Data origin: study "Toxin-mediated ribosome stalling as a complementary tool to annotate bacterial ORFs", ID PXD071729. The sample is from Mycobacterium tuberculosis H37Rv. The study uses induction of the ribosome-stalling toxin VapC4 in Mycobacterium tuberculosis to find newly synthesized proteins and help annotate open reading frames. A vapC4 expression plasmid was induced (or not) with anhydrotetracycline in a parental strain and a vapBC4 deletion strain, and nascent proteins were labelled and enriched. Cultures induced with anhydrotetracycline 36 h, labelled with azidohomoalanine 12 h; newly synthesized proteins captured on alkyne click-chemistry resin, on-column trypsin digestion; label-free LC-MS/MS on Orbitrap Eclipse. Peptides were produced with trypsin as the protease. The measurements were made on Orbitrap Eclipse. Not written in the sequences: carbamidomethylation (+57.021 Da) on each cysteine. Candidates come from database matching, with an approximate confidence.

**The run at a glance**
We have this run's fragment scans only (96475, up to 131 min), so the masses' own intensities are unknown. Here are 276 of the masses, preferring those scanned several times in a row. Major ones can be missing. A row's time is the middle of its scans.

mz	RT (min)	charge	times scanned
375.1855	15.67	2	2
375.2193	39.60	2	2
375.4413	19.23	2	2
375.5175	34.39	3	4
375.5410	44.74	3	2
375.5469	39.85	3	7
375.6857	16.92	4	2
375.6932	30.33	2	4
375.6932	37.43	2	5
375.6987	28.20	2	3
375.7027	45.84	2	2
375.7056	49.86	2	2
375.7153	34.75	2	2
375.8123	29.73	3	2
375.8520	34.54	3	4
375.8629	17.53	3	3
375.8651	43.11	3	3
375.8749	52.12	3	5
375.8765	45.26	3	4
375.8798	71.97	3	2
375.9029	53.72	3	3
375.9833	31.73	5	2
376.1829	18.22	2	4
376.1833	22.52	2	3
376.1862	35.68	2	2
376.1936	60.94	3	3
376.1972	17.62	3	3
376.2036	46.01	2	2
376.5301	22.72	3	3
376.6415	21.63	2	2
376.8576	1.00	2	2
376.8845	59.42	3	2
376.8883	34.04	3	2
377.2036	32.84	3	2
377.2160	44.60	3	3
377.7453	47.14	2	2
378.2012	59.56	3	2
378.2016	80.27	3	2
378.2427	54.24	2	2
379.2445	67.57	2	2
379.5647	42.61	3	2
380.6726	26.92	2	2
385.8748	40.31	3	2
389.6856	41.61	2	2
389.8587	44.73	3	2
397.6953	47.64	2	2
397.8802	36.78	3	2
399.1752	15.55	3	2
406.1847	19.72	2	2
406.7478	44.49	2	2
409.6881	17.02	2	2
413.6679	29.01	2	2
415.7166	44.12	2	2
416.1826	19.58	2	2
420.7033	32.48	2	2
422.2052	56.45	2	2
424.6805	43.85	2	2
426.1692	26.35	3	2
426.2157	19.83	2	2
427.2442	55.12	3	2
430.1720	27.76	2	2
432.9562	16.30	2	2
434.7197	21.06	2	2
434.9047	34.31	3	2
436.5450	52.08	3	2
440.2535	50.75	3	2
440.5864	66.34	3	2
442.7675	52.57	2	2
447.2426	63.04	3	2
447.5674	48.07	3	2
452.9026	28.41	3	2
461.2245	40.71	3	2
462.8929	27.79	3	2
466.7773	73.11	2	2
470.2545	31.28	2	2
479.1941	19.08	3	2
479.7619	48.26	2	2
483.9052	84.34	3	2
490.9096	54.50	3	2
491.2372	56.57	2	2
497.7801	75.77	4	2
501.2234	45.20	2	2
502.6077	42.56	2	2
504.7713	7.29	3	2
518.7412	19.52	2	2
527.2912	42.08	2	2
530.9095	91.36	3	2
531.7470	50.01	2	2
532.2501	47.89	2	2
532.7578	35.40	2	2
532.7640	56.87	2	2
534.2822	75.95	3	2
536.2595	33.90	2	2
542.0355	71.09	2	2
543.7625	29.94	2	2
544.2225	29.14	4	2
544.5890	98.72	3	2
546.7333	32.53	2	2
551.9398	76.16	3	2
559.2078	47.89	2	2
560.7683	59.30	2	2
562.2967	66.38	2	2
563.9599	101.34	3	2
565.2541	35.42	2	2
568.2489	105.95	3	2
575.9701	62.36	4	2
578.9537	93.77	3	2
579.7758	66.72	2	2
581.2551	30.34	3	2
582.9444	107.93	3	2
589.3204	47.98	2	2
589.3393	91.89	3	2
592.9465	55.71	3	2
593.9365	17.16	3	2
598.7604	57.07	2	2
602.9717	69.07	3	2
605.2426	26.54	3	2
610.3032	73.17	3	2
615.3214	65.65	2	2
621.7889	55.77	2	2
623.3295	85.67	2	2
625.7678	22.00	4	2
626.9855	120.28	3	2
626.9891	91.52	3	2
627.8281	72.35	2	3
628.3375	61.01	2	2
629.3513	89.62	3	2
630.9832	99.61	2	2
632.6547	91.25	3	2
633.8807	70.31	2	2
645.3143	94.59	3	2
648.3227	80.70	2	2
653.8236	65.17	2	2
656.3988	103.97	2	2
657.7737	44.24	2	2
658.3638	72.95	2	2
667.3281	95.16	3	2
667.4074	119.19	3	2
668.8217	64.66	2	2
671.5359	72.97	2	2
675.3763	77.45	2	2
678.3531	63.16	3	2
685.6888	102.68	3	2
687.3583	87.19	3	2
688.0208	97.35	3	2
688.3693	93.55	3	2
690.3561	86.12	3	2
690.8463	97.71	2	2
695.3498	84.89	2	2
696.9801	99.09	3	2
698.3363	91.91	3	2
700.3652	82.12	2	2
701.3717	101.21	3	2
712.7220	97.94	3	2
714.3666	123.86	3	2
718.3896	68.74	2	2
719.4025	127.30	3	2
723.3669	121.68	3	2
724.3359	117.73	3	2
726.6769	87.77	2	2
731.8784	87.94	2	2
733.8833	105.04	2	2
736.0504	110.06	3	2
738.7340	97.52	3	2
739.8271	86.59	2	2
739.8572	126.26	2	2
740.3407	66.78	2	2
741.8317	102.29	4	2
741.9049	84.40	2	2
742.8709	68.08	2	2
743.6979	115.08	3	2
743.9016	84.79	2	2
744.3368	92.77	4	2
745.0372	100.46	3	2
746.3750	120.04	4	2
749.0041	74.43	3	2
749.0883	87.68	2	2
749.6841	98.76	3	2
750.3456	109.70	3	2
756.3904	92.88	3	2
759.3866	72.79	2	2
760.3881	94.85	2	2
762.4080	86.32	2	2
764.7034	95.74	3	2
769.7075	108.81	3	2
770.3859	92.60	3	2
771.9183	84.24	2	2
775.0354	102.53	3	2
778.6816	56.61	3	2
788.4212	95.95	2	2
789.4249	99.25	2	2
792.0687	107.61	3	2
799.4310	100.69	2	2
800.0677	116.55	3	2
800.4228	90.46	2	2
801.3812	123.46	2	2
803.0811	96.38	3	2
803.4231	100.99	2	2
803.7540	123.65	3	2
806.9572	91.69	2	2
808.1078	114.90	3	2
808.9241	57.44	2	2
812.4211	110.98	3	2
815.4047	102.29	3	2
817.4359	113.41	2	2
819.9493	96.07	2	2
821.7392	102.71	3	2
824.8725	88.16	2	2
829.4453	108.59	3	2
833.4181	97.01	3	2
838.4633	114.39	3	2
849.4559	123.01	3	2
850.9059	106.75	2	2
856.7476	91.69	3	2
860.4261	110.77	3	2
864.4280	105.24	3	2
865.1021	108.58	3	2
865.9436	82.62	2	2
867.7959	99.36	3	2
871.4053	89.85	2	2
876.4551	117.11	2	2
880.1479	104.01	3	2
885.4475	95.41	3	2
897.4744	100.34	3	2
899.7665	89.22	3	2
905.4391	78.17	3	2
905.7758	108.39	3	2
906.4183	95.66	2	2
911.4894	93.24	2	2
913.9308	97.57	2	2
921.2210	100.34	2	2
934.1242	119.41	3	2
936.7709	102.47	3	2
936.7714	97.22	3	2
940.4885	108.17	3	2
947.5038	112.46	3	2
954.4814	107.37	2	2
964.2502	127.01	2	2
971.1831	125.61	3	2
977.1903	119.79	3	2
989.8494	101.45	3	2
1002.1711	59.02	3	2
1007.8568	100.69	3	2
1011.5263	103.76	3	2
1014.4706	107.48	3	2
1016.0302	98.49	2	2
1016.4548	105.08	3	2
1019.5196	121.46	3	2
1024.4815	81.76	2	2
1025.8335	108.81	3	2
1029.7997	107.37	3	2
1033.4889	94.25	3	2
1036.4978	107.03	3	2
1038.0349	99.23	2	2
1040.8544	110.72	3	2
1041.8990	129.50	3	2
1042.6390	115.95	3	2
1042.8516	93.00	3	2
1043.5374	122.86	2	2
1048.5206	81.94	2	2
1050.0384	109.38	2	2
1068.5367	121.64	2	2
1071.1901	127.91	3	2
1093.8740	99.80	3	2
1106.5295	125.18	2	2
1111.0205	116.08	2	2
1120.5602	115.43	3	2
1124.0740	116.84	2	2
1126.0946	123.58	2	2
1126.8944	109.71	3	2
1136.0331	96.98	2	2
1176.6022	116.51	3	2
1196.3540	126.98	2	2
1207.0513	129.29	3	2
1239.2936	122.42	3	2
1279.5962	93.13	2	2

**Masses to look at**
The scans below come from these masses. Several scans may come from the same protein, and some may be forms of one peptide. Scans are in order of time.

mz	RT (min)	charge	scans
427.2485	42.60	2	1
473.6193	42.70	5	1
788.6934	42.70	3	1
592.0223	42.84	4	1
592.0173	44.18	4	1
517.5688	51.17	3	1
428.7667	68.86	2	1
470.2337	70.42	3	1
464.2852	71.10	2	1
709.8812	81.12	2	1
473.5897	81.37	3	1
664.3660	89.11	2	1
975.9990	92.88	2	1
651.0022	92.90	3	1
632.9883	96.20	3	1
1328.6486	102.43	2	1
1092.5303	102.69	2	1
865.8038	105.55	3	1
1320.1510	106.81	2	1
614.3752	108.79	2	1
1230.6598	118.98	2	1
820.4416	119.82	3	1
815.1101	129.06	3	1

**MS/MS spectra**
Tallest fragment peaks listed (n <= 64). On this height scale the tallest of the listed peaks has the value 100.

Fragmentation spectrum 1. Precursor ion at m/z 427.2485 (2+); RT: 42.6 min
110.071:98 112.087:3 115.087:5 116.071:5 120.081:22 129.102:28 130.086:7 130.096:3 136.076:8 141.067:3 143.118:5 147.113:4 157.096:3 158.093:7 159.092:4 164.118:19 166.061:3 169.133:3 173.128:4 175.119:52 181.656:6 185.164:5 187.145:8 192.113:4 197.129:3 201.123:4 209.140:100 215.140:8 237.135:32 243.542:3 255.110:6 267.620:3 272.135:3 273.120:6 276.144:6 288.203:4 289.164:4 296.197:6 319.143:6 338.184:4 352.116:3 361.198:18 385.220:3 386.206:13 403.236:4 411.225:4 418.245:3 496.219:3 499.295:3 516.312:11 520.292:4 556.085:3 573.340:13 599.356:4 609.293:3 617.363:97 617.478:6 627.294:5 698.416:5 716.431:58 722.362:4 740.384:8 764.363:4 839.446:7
Rank 1: HVTLLDR [99%]
From: Phenyloxazoline synthase MbtB (mbtB, P9WQ63)
Annotation:
175.12 y1
516.31 y4
617.36 y5
716.43 y6
237.14 b2
338.18 b3
158.09 y1-NH3
272.14 y2-H2O
273.12 y2-NH3
385.22 y3-H2O
386.21 y3-NH3
599.36 y5-H2O
698.42 y6-H2O
209.14 a2
418.25 precursor-H2O^2+
173.13 VT-CO internal
187.15 TL-CO internal
197.13 TL-H2O internal
201.12 VT internal
215.14 TL internal
110.07 Imm-H
112.09 Imm-R-NH3

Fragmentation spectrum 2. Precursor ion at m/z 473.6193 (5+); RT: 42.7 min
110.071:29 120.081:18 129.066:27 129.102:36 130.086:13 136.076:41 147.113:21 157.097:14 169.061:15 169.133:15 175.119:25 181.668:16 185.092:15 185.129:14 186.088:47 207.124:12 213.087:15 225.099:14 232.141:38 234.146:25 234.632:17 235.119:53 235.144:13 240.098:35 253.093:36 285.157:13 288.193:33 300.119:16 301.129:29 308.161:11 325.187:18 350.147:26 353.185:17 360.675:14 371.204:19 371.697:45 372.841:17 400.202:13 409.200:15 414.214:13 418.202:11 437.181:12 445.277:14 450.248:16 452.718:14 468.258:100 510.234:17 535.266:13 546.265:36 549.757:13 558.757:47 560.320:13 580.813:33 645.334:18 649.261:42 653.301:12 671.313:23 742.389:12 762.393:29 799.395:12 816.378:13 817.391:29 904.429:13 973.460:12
Rank 1: EQIYHYVGNGSPDSPHDPHSK [99%]
From: Aconitate hydratase A (acn, O53166)
Annotation:
147.11 y1
234.15 y2
371.20 y3
468.26 y4
234.63 y4^2+
360.68 y6^2+
817.39 y7
409.20 y7^2+
904.43 y8
452.72 y8^2+
510.23 y9^2+
558.76 y10^2+
372.84 y10^3+
671.31 b5
129.10 y1-H2O
130.09 y1-NH3
450.25 y4-H2O
549.76 y10-H2O^2+
240.10 b2-H2O
353.19 b3-H2O
653.30 b5-H2O
157.10 VG internal
185.09 SP internal
207.12 PH-CO internal
213.09 PD internal
225.10 HS internal
235.12 PH internal
253.09 HD internal
300.12 SPD internal
301.13 YH internal
350.15 PHD internal
414.21 IYH internal
437.18 DSPH internal
649.26 PDSPHD internal
110.07 Imm-H
136.08 Imm-Y

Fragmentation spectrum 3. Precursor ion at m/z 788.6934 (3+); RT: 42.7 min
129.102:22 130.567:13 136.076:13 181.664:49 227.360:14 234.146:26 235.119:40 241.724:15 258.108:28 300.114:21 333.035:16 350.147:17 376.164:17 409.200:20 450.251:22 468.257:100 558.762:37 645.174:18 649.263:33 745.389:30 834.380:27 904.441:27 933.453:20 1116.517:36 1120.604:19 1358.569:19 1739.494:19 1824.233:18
The same neutral mass as scan 2, in a different charge state and at about the same time. The peaks in common include scan 2's y2, y4, y7^2+, y8 and y10^2+.
Rank 1: EQIYHYVGNGSPDSPHDPHSK [90%]
From: Aconitate hydratase A (acn, O53166)
Annotation:
234.15 y2
468.26 y4
409.20 y7^2+
904.44 y8
1116.52 y10
558.76 y10^2+
258.11 b2
834.38 b6
933.45 b7
129.10 y1-H2O
450.25 y4-H2O
235.12 PH internal
350.15 PHD internal
649.26 PDSPHD internal
136.08 Imm-Y

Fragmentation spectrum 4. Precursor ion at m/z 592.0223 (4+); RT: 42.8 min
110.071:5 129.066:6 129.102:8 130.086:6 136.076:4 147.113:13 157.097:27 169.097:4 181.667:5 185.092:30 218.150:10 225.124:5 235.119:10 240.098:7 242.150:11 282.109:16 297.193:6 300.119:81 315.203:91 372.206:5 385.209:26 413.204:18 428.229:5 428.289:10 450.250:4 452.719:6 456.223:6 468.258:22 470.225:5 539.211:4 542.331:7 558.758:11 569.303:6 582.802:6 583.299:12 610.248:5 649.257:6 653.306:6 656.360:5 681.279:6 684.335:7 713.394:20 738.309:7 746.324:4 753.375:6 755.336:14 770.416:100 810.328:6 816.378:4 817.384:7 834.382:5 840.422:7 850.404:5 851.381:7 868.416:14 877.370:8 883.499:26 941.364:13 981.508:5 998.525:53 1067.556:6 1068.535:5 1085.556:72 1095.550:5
Rank 1: EQIYHYVGNGSPDSPHDPHSK isolated at M+1 [90%]
From: Aconitate hydratase A (acn, O53166)
Annotation:
147.11 y1
468.26 y4
817.38 y7
452.72 y8^2+
558.76 y10^2+
834.38 b6
129.10 y1-H2O
130.09 y1-NH3
450.25 y4-H2O
240.10 b2-H2O
653.31 b5-H2O
816.38 b6-H2O
110.07 Imm-H
136.08 Imm-Y

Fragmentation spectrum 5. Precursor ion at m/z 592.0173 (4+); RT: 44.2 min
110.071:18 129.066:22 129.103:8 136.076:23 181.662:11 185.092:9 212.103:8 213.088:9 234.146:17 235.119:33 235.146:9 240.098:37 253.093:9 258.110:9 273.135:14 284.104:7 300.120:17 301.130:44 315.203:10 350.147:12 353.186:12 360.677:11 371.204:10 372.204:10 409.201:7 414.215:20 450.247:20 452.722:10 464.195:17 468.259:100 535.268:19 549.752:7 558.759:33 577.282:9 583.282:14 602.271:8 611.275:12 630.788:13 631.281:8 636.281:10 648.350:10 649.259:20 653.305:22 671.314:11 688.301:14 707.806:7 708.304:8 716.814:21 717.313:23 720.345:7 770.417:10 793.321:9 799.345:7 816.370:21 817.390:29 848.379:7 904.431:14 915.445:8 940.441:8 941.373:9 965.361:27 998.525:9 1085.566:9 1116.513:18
Relative to scan 2, this peptide measures about 0.98 Da heavier. The peaks in common include scan 2's y3, y4, y6^2+, y7, y7^2+, y8, y8^2+ and y10^2+.
Rank 1: EQIYHYVGN[Deamidated]GSPDSPHDPHSK [98%]
From: Aconitate hydratase A (acn, O53166)
Annotation:
234.15 y2
371.20 y3
468.26 y4
583.28 y5
720.35 y6
360.68 y6^2+
817.39 y7
409.20 y7^2+
273.14 y7^3+
904.43 y8
452.72 y8^2+
1116.51 y10
558.76 y10^2+
602.27 y11^2+
630.79 y12^2+
688.30 y13^2+
716.81 y14^2+
611.28 y17^3+
258.11 b2
671.31 b5
129.10 y1-H2O
450.25 y4-H2O
549.75 y10-H2O^2+
707.81 y14-H2O^2+
708.30 y14-NH3^2+
240.10 b2-H2O
353.19 b3-H2O
653.31 b5-H2O
816.37 b6-H2O
915.45 b7-H2O
185.09 SP internal
213.09 PD internal
235.12 PH internal
253.09 HD internal
300.12 SPD internal
301.13 YH internal
350.15 PHD internal
414.22 IYH internal
464.20 YHY internal
577.28 IYHY internal
649.26 PDSPHD internal
110.07 Imm-H
136.08 Imm-Y
717.31 y14^2+ isotope

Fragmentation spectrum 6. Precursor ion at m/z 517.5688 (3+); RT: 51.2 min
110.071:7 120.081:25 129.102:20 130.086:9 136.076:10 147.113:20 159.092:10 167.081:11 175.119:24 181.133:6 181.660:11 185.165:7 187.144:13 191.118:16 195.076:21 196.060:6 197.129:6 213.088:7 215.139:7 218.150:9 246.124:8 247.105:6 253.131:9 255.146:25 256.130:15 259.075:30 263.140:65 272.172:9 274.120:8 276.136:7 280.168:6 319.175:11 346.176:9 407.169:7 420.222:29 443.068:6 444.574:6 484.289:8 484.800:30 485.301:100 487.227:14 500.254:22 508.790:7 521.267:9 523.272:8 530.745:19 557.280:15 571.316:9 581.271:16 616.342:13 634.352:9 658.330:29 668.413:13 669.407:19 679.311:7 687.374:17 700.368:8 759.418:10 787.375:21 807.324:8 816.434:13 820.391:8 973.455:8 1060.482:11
Rank 1: EM[Oxidation]LTSWETHTSGR [99%]
From: Phenyloxazoline synthase MbtB (mbtB, P9WQ63)
Annotation:
175.12 y1
319.18 y3
420.22 y4
557.28 y5
658.33 y6
787.38 y7
973.46 y8
487.23 y8^2+
1060.48 y9
530.75 y9^2+
581.27 y10^2+
213.09 b2-CH4SO
259.08 b2-H2O
110.07 Imm-H
159.09 Imm-W

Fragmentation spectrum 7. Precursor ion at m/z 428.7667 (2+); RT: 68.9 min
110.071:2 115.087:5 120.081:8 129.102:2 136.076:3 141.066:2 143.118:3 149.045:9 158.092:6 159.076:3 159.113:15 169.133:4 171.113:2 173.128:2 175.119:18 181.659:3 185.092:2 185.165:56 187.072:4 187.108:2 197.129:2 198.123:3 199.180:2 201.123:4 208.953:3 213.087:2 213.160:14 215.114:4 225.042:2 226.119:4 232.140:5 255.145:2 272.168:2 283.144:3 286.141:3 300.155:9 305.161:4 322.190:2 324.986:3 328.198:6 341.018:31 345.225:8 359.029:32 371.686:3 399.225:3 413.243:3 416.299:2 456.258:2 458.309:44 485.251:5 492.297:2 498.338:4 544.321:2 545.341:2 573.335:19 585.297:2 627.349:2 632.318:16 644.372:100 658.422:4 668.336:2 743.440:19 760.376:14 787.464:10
Rank 1: IVADILGR [99%]
From: Phenyloxazoline synthase MbtB (mbtB, P9WQ63)
Annotation:
175.12 y1
232.14 y2
345.23 y3
458.31 y4
573.34 y5
644.37 y6
743.44 y7
213.16 b2
399.23 b4
158.09 y1-NH3
215.11 y2-NH3
328.20 y3-NH3
627.35 y6-NH3
185.17 a2
143.12 VA-CO internal
159.08 AD-CO internal
171.11 VA internal
187.07 AD internal
286.14 VAD internal
300.16 ADI internal
413.24 ADIL internal

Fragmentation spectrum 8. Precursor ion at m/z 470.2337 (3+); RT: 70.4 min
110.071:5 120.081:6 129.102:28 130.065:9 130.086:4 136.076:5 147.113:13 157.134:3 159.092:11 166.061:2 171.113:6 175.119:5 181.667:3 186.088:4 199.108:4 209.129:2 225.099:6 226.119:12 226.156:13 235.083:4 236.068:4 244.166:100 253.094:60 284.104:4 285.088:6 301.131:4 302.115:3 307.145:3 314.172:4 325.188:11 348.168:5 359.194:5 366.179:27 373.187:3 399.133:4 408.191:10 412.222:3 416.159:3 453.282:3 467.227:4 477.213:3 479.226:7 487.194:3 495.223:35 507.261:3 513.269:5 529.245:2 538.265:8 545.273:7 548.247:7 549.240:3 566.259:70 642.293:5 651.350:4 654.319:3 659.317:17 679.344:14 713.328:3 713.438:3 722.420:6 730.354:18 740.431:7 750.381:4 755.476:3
Rank 1: DHIEAIANWDPK [99%]
From: Aconitate hydratase A (acn, O53166)
Annotation:
147.11 y1
244.17 y2
359.19 y3
545.27 y4
659.32 y5
730.35 y6
253.09 b2
366.18 b3
495.22 b4
566.26 b5
679.34 b6
750.38 b7
129.10 y1-H2O
130.09 y1-NH3
226.16 y2-H2O
642.29 y5-NH3
713.33 y6-NH3
235.08 b2-H2O
348.17 b3-H2O
477.21 b4-H2O
548.25 b5-H2O
225.10 a2
467.23 a4
538.27 a5
651.35 a6
186.09 AN internal
301.13 NW internal
302.12 WD internal
314.17 IEA internal
416.16 NWD internal
487.19 ANWD internal
110.07 Imm-H
159.09 Imm-W

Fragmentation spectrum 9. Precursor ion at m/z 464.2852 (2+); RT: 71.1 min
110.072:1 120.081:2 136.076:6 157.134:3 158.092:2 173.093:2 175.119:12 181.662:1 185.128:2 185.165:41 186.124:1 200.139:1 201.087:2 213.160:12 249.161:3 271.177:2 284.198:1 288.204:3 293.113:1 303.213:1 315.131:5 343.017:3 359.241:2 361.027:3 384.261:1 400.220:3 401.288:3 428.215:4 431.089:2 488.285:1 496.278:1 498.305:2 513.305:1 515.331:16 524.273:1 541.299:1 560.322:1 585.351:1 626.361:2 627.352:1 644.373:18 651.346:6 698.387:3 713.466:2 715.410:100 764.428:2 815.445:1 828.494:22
Rank 1: VLAENLLR [99%]
From: Aconitate hydratase A (acn, O53166)
Annotation:
175.12 y1
288.20 y2
401.29 y3
515.33 y4
644.37 y5
715.41 y6
828.49 y7
213.16 b2
284.20 b3
158.09 y1-NH3
271.18 y2-NH3
384.26 y3-NH3
498.31 y4-NH3
626.36 y5-H2O
627.35 y5-NH3
698.39 y6-NH3
185.17 a2
157.13 LA-CO internal
173.09 AE-CO internal
185.13 LA internal
201.09 AE internal
315.13 AEN internal
428.22 LAEN internal

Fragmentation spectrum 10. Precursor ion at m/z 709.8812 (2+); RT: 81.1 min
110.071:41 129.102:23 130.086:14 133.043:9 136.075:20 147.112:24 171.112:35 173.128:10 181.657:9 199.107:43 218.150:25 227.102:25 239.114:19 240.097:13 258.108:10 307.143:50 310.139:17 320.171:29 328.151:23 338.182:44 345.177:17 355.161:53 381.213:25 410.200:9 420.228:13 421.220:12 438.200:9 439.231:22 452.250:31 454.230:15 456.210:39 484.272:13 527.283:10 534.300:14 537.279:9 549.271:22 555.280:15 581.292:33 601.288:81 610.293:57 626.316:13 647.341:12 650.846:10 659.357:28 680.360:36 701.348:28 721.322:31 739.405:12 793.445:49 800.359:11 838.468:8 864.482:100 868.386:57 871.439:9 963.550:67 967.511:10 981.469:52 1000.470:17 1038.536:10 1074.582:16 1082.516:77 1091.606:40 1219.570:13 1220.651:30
Rank 1: TPEQVALVEAYAK [99%]
From: Aconitate hydratase A (acn, O53166)
Annotation:
147.11 y1
218.15 y2
381.21 y3
452.25 y4
581.29 y5
680.36 y6
793.45 y7
864.48 y8
963.55 y9
1091.61 y10
1220.65 y11
659.36 y12^2+
199.11 b2
328.15 b3
456.21 b4
555.28 b5
626.32 b6
739.41 b7
838.47 b8
967.51 b9
1038.54 b10
129.10 y1-H2O
130.09 y1-NH3
1074.58 y10-NH3
650.85 y12-NH3^2+
310.14 b3-H2O
438.20 b4-H2O
171.11 a2
527.28 a5
227.10 PE internal
240.10 EQ-H2O internal
258.11 EQ internal
355.16 PEQ internal
454.23 PEQV internal
136.08 Imm-Y
Likely also present: SLHTLFGDELCK, 2+, precursor 710.35. Ions: y2 307.14, b3 338.18, y3 420.23, b4 439.23, y4 549.27, y6 721.32, y7 868.39, y8 981.47, b9 1000.47, y9 1082.52, y10 1219.57

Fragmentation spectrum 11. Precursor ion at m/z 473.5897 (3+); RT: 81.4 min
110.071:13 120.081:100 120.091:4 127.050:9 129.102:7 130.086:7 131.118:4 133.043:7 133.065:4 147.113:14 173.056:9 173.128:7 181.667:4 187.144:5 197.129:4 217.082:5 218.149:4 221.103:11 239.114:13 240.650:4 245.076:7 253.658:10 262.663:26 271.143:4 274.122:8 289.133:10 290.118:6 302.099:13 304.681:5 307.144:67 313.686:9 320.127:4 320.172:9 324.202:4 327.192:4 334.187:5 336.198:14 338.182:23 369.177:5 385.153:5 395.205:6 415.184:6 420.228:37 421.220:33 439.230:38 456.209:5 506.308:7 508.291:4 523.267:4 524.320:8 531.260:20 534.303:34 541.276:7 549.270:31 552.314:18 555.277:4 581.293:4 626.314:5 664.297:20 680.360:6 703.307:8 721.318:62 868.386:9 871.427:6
Same neutral mass as scan 10, in a different charge state and at about the same time. The peaks in common include that scan's b4, b5, b6, y1, y2, y5 and y6.
Rank 1: TPEQVALVEAYAK [90%]
From: Aconitate hydratase A (acn, O53166)
Annotation:
147.11 y1
218.15 y2
581.29 y5
680.36 y6
456.21 b4
555.28 b5
626.31 b6
129.10 y1-H2O
130.09 y1-NH3
Likely also present: SLHTLFGDELCK, 3+, precursor 473.90. Ions: y2 307.14, b3 338.18, y3 420.23, b4 439.23, y4 549.27, b5 552.31, y5 664.30, y6 721.32, y7 868.39, b8 871.43

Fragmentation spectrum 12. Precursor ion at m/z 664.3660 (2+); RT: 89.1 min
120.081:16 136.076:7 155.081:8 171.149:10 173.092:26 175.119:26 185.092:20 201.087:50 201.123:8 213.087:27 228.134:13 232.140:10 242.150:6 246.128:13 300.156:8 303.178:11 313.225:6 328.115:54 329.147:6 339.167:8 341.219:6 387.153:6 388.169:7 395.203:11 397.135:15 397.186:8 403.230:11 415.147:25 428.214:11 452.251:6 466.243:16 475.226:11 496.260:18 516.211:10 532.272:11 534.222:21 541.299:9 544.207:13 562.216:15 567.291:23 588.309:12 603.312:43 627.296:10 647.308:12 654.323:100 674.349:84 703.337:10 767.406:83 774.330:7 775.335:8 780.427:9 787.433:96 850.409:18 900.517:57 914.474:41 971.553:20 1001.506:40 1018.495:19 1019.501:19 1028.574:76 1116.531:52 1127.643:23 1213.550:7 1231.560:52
Rank 1: AEVGALLAAEVER [99%]
From: Phenyloxazoline synthase MbtB (mbtB, P9WQ63)
Annotation:
175.12 y1
403.23 y3
532.27 y4
603.31 y5
674.35 y6
787.43 y7
900.52 y8
971.55 y9
1028.57 y10
1127.64 y11
201.09 b2
300.16 b3
428.21 b5
541.30 b6
339.17 b4-H2O
173.09 a2
228.13 VGA internal
242.15 GAL internal
341.22 VGAL internal
Likely also present: VVPGGGQVM[Oxidation]MPAFDIGDAGR, 3+, precursor 663.99. Ions: y2 232.14, y3 303.18, y5 475.23, y6 588.31, y7 703.34, y8 850.41, y10 1018.50

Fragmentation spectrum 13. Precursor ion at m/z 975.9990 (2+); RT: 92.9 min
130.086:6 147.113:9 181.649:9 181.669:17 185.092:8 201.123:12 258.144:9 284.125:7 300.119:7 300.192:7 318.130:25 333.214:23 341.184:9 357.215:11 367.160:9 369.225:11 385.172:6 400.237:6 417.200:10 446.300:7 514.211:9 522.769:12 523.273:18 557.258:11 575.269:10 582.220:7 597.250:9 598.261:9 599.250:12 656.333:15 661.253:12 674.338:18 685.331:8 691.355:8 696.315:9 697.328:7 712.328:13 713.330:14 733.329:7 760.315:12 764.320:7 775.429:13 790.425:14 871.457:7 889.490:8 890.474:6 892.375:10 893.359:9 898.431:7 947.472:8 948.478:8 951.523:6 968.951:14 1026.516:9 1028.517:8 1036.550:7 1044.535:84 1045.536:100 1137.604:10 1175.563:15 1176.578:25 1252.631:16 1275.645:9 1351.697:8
Rank 1: SLVANDVDTFVVQYPQR [90%]
From: Phenyloxazoline synthase MbtB (mbtB, P9WQ63)
Annotation:
400.24 y3
691.36 y5
790.43 y6
889.49 y7
1036.55 y8
1137.60 y9
1252.63 y10
1351.70 y11
201.12 b2
300.19 b3
Likely also present: TTDVTGVVTLPEGTEM[Oxidation]VMPGDNTNISVK, 3+, precursor 974.47. Ions: y1 147.11, b3 318.13, y3 333.21, b4 417.20, y4 446.30, b6 575.27, b7 674.34, y7 775.43, y10 1044.54

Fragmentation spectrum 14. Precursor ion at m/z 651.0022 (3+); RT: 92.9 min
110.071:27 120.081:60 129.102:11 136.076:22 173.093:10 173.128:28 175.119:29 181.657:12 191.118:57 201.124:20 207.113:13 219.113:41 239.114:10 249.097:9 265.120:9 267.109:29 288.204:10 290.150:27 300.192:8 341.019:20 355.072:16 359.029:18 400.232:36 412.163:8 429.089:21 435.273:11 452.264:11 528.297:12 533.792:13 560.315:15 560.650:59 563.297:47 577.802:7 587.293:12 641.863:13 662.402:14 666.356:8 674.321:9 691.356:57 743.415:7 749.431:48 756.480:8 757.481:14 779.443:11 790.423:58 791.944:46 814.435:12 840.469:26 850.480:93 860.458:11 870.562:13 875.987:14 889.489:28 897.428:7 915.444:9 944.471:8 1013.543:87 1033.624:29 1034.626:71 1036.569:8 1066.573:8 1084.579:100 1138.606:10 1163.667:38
Same neutral mass as scan 13, in a different charge state and at about the same time. The peaks in common include that scan's b2, b3, y3, y5, y6, y7 and y8.
Rank 1: SLVANDVDTFVVQYPQR [99%]
From: Phenyloxazoline synthase MbtB (mbtB, P9WQ63)
Annotation:
175.12 y1
400.23 y3
563.30 y4
691.36 y5
790.42 y6
889.49 y7
1036.57 y8
201.12 b2
300.19 b3
915.44 b9
674.32 y5-NH3
897.43 b9-H2O
173.13 a2
120.08 Imm-F
136.08 Imm-Y

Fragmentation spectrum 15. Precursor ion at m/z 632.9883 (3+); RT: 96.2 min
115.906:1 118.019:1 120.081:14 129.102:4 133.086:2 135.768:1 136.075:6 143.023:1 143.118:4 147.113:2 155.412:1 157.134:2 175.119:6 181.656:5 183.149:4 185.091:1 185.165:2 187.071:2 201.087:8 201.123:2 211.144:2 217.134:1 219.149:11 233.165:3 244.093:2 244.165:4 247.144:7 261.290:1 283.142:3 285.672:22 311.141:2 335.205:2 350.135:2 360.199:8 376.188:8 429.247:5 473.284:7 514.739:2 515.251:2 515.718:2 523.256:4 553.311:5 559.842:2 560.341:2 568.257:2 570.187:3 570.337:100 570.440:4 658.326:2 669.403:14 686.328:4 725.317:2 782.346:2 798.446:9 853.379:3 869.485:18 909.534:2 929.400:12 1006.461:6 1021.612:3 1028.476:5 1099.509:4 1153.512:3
Rank 1: FVEFYGEGVAEVPLANR [99%]
From: Aconitate hydratase A (acn, O53166)
Annotation:
175.12 y1
360.20 y3
473.28 y4
570.34 y5
285.67 y5^2+
669.40 y6
335.21 y6^2+
798.45 y7
869.49 y8
247.14 b2
376.19 b3
523.26 b4
686.33 b5
929.40 b8
1028.48 b9
1099.51 b10
553.31 y5-NH3
219.15 a2
658.33 a5
183.15 PL-CO internal
187.07 GE internal
201.09 AE internal
211.14 PL internal
244.09 GEG internal
311.14 FY internal
350.14 YGE internal
120.08 Imm-F
136.08 Imm-Y

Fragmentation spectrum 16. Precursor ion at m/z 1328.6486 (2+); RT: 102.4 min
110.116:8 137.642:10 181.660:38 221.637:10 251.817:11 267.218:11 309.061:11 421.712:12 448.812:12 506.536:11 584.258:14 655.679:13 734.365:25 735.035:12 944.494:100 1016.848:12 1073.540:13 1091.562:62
Rank 1: ATLGNM[Oxidation]SPEFGSTAAIFPIDEETIK isolated at M+1 [60%]
From: Aconitate hydratase A (acn, O53166), if the peptide is right
Annotation:
734.37 y6
944.49 y8
1091.56 y9
1073.54 y9-H2O
584.26 PIDEE internal

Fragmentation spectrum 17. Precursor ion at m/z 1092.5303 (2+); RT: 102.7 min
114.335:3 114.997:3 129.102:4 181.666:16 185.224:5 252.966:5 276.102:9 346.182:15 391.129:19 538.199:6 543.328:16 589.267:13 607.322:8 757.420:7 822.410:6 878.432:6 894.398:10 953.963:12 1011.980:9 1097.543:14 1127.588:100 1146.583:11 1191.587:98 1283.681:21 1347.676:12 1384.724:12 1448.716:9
Rank 1: VVM[Oxidation]QDFTGVPCIVDLATM[Oxidation]R [90%]
From: Aconitate hydratase A (acn, O53166)
Annotation:
607.32 y5
1191.59 y10
1347.68 y12
1448.72 y13
346.18 b3
589.27 b5
894.40 b8
543.33 y5-CH4SO
757.42 y7-CH4SO
1127.59 y10-CH4SO
1283.68 y12-CH4SO
1384.72 y13-CH4SO
391.13 M[Oxidation]QD internal
538.20 M[Oxidation]QDF internal

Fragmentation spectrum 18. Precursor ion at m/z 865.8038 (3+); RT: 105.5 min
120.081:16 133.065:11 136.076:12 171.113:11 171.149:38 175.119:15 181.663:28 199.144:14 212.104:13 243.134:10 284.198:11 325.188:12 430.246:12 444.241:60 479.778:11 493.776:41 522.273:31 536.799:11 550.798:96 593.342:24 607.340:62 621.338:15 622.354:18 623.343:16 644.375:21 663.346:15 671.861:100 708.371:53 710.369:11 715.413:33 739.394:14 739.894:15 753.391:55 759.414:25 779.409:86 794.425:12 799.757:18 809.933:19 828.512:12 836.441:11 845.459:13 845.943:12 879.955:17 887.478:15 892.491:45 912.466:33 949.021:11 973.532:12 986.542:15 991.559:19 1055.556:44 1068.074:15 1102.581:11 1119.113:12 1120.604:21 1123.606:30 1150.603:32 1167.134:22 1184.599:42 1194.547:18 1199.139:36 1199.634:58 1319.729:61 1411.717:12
Rank 1: VVPPGTGIVHQVNIEYLASVVM[Oxidation]TR [99%]
From: Aconitate hydratase A (acn, O53166)
Annotation:
175.12 y1
212.10 y3^2+
522.27 y4
621.34 y5
708.37 y6
779.41 y7
892.49 y8
1055.56 y9
1184.60 y10
1411.72 y12
1150.60 y21^2+
1199.14 y22^2+
799.76 y22^3+
199.14 b2
644.38 y6-CH4SO
715.41 y7-CH4SO
991.56 y9-CH4SO
1120.60 y10-CH4SO
879.96 y15-NH3^2+
1167.13 y22-CH4SO^2+
171.15 a2
136.08 Imm-Y
1199.63 y22^2+ isotope

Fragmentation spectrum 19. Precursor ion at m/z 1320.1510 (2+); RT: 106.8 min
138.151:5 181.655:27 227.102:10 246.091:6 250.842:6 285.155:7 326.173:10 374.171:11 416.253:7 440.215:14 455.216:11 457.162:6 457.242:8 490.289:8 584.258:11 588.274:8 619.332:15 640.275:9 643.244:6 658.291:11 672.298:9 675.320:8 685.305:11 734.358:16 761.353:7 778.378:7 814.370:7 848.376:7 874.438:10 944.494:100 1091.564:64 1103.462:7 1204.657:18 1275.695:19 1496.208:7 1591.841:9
Rank 1: ATLGNMSPEFGSTAAIFPIDEETIK [90%]
From: Aconitate hydratase A (acn, O53166)
Annotation:
490.29 y4
619.33 y5
734.36 y6
944.49 y8
1091.56 y9
1204.66 y10
1275.70 y11
1591.84 y15
457.24 b5
588.27 b6
675.32 b7
440.22 b5-NH3
658.29 b7-NH3
227.10 PE internal
246.09 NM internal
285.16 LGN internal
326.17 PID internal
374.17 PEF internal
455.22 PIDE internal
584.26 PIDEE internal
685.31 PIDEET internal

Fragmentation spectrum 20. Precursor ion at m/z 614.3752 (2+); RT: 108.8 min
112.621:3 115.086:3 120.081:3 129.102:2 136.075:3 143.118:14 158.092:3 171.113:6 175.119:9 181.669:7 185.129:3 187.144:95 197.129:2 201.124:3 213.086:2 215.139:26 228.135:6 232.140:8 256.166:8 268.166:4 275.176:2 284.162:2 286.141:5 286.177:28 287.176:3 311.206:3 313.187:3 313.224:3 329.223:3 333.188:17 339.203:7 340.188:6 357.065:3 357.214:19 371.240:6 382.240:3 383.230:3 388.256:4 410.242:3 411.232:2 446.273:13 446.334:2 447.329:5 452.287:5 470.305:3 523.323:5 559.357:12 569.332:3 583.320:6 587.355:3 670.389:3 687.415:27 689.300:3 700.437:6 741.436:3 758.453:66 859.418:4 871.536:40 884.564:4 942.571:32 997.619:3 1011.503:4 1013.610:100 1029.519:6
Rank 1: TIAALAQLLTGR [99%]
From: Phenyloxazoline synthase MbtB (mbtB, P9WQ63)
Annotation:
175.12 y1
232.14 y2
333.19 y3
446.27 y4
559.36 y5
687.42 y6
758.45 y7
871.54 y8
942.57 y9
1013.61 y10
215.14 b2
286.18 b3
357.21 b4
158.09 y1-NH3
670.39 y6-NH3
197.13 b2-H2O
268.17 b3-H2O
339.20 b4-H2O
452.29 b5-H2O
523.32 b6-H2O
187.14 a2
185.13 IA internal
256.17 IAA internal
313.19 LAQ internal

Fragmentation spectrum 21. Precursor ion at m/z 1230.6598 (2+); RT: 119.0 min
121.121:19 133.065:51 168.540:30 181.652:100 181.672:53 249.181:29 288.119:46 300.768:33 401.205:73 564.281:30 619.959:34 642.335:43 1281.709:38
Rank 1: LTGEIQPGVTATDVVLTVTEM[Oxidation]LR isolated at M+1 [60%]
From: Aconitate hydratase A (acn, O53166), if the peptide is right
Annotation:
564.28 y4
401.21 b4
642.34 b6
288.12 TGE internal

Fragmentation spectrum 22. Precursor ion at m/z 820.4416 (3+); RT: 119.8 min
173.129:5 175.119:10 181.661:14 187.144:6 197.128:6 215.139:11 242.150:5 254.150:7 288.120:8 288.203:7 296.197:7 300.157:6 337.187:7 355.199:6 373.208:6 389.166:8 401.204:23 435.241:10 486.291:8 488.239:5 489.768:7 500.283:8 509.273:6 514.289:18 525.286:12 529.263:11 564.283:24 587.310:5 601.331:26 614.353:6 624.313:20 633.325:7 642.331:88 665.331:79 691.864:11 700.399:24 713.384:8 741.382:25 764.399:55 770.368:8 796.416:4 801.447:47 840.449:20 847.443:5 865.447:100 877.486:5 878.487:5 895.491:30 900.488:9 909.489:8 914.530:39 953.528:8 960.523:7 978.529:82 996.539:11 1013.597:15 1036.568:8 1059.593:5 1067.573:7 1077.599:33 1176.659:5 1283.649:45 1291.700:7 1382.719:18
Rank 1: LTGEIQPGVTATDVVLTVTEM[Oxidation]LR [99%]
From: Aconitate hydratase A (acn, O53166)
Annotation:
175.12 y1
288.20 y2
435.24 y3
564.28 y4
665.33 y5
764.40 y6
865.45 y7
978.53 y8
489.77 y8^2+
1077.60 y9
1176.66 y10
1291.70 y11
909.49 y17^2+
215.14 b2
401.20 b4
514.29 b5
796.42 b8
895.49 b9
996.54 b10
1067.57 b11
1283.65 b13
1382.72 b14
500.28 y4-CH4SO
601.33 y5-CH4SO
700.40 y6-CH4SO
801.45 y7-CH4SO
847.44 y7-H2O
914.53 y8-CH4SO
960.52 y8-H2O
1013.60 y9-CH4SO
1059.59 y9-H2O
900.49 y17-H2O^2+
197.13 b2-H2O
254.15 b3-H2O
877.49 b9-H2O
187.14 a2
373.21 a4
486.29 a5
242.15 IQ internal
288.12 TGE internal
300.16 GEI internal
355.20 PGVT internal
389.17 TATD internal
878.49 b9-H2O isotope

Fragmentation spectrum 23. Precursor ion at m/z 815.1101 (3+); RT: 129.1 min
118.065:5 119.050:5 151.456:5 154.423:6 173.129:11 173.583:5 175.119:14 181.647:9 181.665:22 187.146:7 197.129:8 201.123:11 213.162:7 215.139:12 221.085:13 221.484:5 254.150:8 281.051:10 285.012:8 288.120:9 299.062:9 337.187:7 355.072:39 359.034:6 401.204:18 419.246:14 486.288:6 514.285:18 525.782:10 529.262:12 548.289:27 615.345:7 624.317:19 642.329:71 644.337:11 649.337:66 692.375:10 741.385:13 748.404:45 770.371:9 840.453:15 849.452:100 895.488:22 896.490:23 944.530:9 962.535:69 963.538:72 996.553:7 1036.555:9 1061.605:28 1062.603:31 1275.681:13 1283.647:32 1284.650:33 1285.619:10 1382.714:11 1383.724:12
Relative to scan 22, the neutral mass is about 15.99 Da lighter. The peaks in common include scan 22's b2, b4, b5, b9, b13, b14 and y1. Shifted by that mass: that scan's y3 to 419.25, y4 to 548.29, y5 to 649.34, y6 to 748.40, y7 to 849.45.
Rank 1: LTGEIQPGVTATDVVLTVTEMLR [99%]
From: Aconitate hydratase A (acn, O53166)
Annotation:
175.12 y1
419.25 y3
548.29 y4
649.34 y5
748.40 y6
849.45 y7
962.54 y8
1061.61 y9
215.14 b2
401.20 b4
514.29 b5
895.49 b9
1283.65 b13
1382.71 b14
944.53 y8-H2O
197.13 b2-H2O
254.15 b3-H2O
187.15 a2
173.13 VT-CO internal
201.12 VT internal
213.16 VL internal
288.12 TGE internal
896.49 b9 isotope
963.54 y8 isotope
1062.60 y9 isotope
1284.65 b13 isotope
1383.72 b14 isotope

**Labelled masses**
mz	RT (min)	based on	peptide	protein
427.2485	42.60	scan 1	HVTLLDR	mbtB
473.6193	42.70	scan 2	EQIYHYVGNGSPDSPHDPHSK	acn
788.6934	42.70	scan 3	EQIYHYVGNGSPDSPHDPHSK	acn
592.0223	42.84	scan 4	EQIYHYVGNGSPDSPHDPHSK isolated at M+1	acn
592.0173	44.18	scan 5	EQIYHYVGN[Deamidated]GSPDSPHDPHSK	acn
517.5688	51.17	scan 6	EM[Oxidation]LTSWETHTSGR	mbtB
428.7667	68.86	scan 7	IVADILGR	mbtB
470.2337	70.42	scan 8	DHIEAIANWDPK	acn
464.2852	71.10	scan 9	VLAENLLR	acn
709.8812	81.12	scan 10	TPEQVALVEAYAK	acn
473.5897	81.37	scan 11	TPEQVALVEAYAK	acn
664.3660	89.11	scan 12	AEVGALLAAEVER	mbtB
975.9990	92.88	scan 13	SLVANDVDTFVVQYPQR	mbtB
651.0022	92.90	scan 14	SLVANDVDTFVVQYPQR	mbtB
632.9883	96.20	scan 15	FVEFYGEGVAEVPLANR	acn
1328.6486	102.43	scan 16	ATLGNM[Oxidation]SPEFGSTAAIFPIDEETIK isolated at M+1 (uncertain)	acn, if the peptide is right
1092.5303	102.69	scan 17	VVM[Oxidation]QDFTGVPCIVDLATM[Oxidation]R	acn
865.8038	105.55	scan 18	VVPPGTGIVHQVNIEYLASVVM[Oxidation]TR	acn
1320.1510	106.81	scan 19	ATLGNMSPEFGSTAAIFPIDEETIK	acn
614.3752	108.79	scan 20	TIAALAQLLTGR	mbtB
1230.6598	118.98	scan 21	LTGEIQPGVTATDVVLTVTEM[Oxidation]LR isolated at M+1 (uncertain)	acn, if the peptide is right
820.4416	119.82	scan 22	LTGEIQPGVTATDVVLTVTEM[Oxidation]LR	acn
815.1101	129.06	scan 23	LTGEIQPGVTATDVVLTVTEMLR	acn

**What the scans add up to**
- Scans 1, 6, 7, 12, 13, 14 and 20: 6 peptides of Phenyloxazoline synthase MbtB (mbtB, P9WQ63). These scans cover residues 1017-1023, 1035-1047, 1069-1076, 1123-1134, 1209-1225 and 1373-1385 of its 1414 residues.
- Scans 2, 3, 4, 5, 8, 9, 10, 11, 15, 17, 18, 19, 22 and 23: 9 peptides of Aconitate hydratase A (acn, O53166). These scans cover residues 42-49, 59-70, 84-102, 170-193, 248-270, 278-319, 327-339 and 389-409 of its 943 residues. Scans 16 and 21 may belong here too.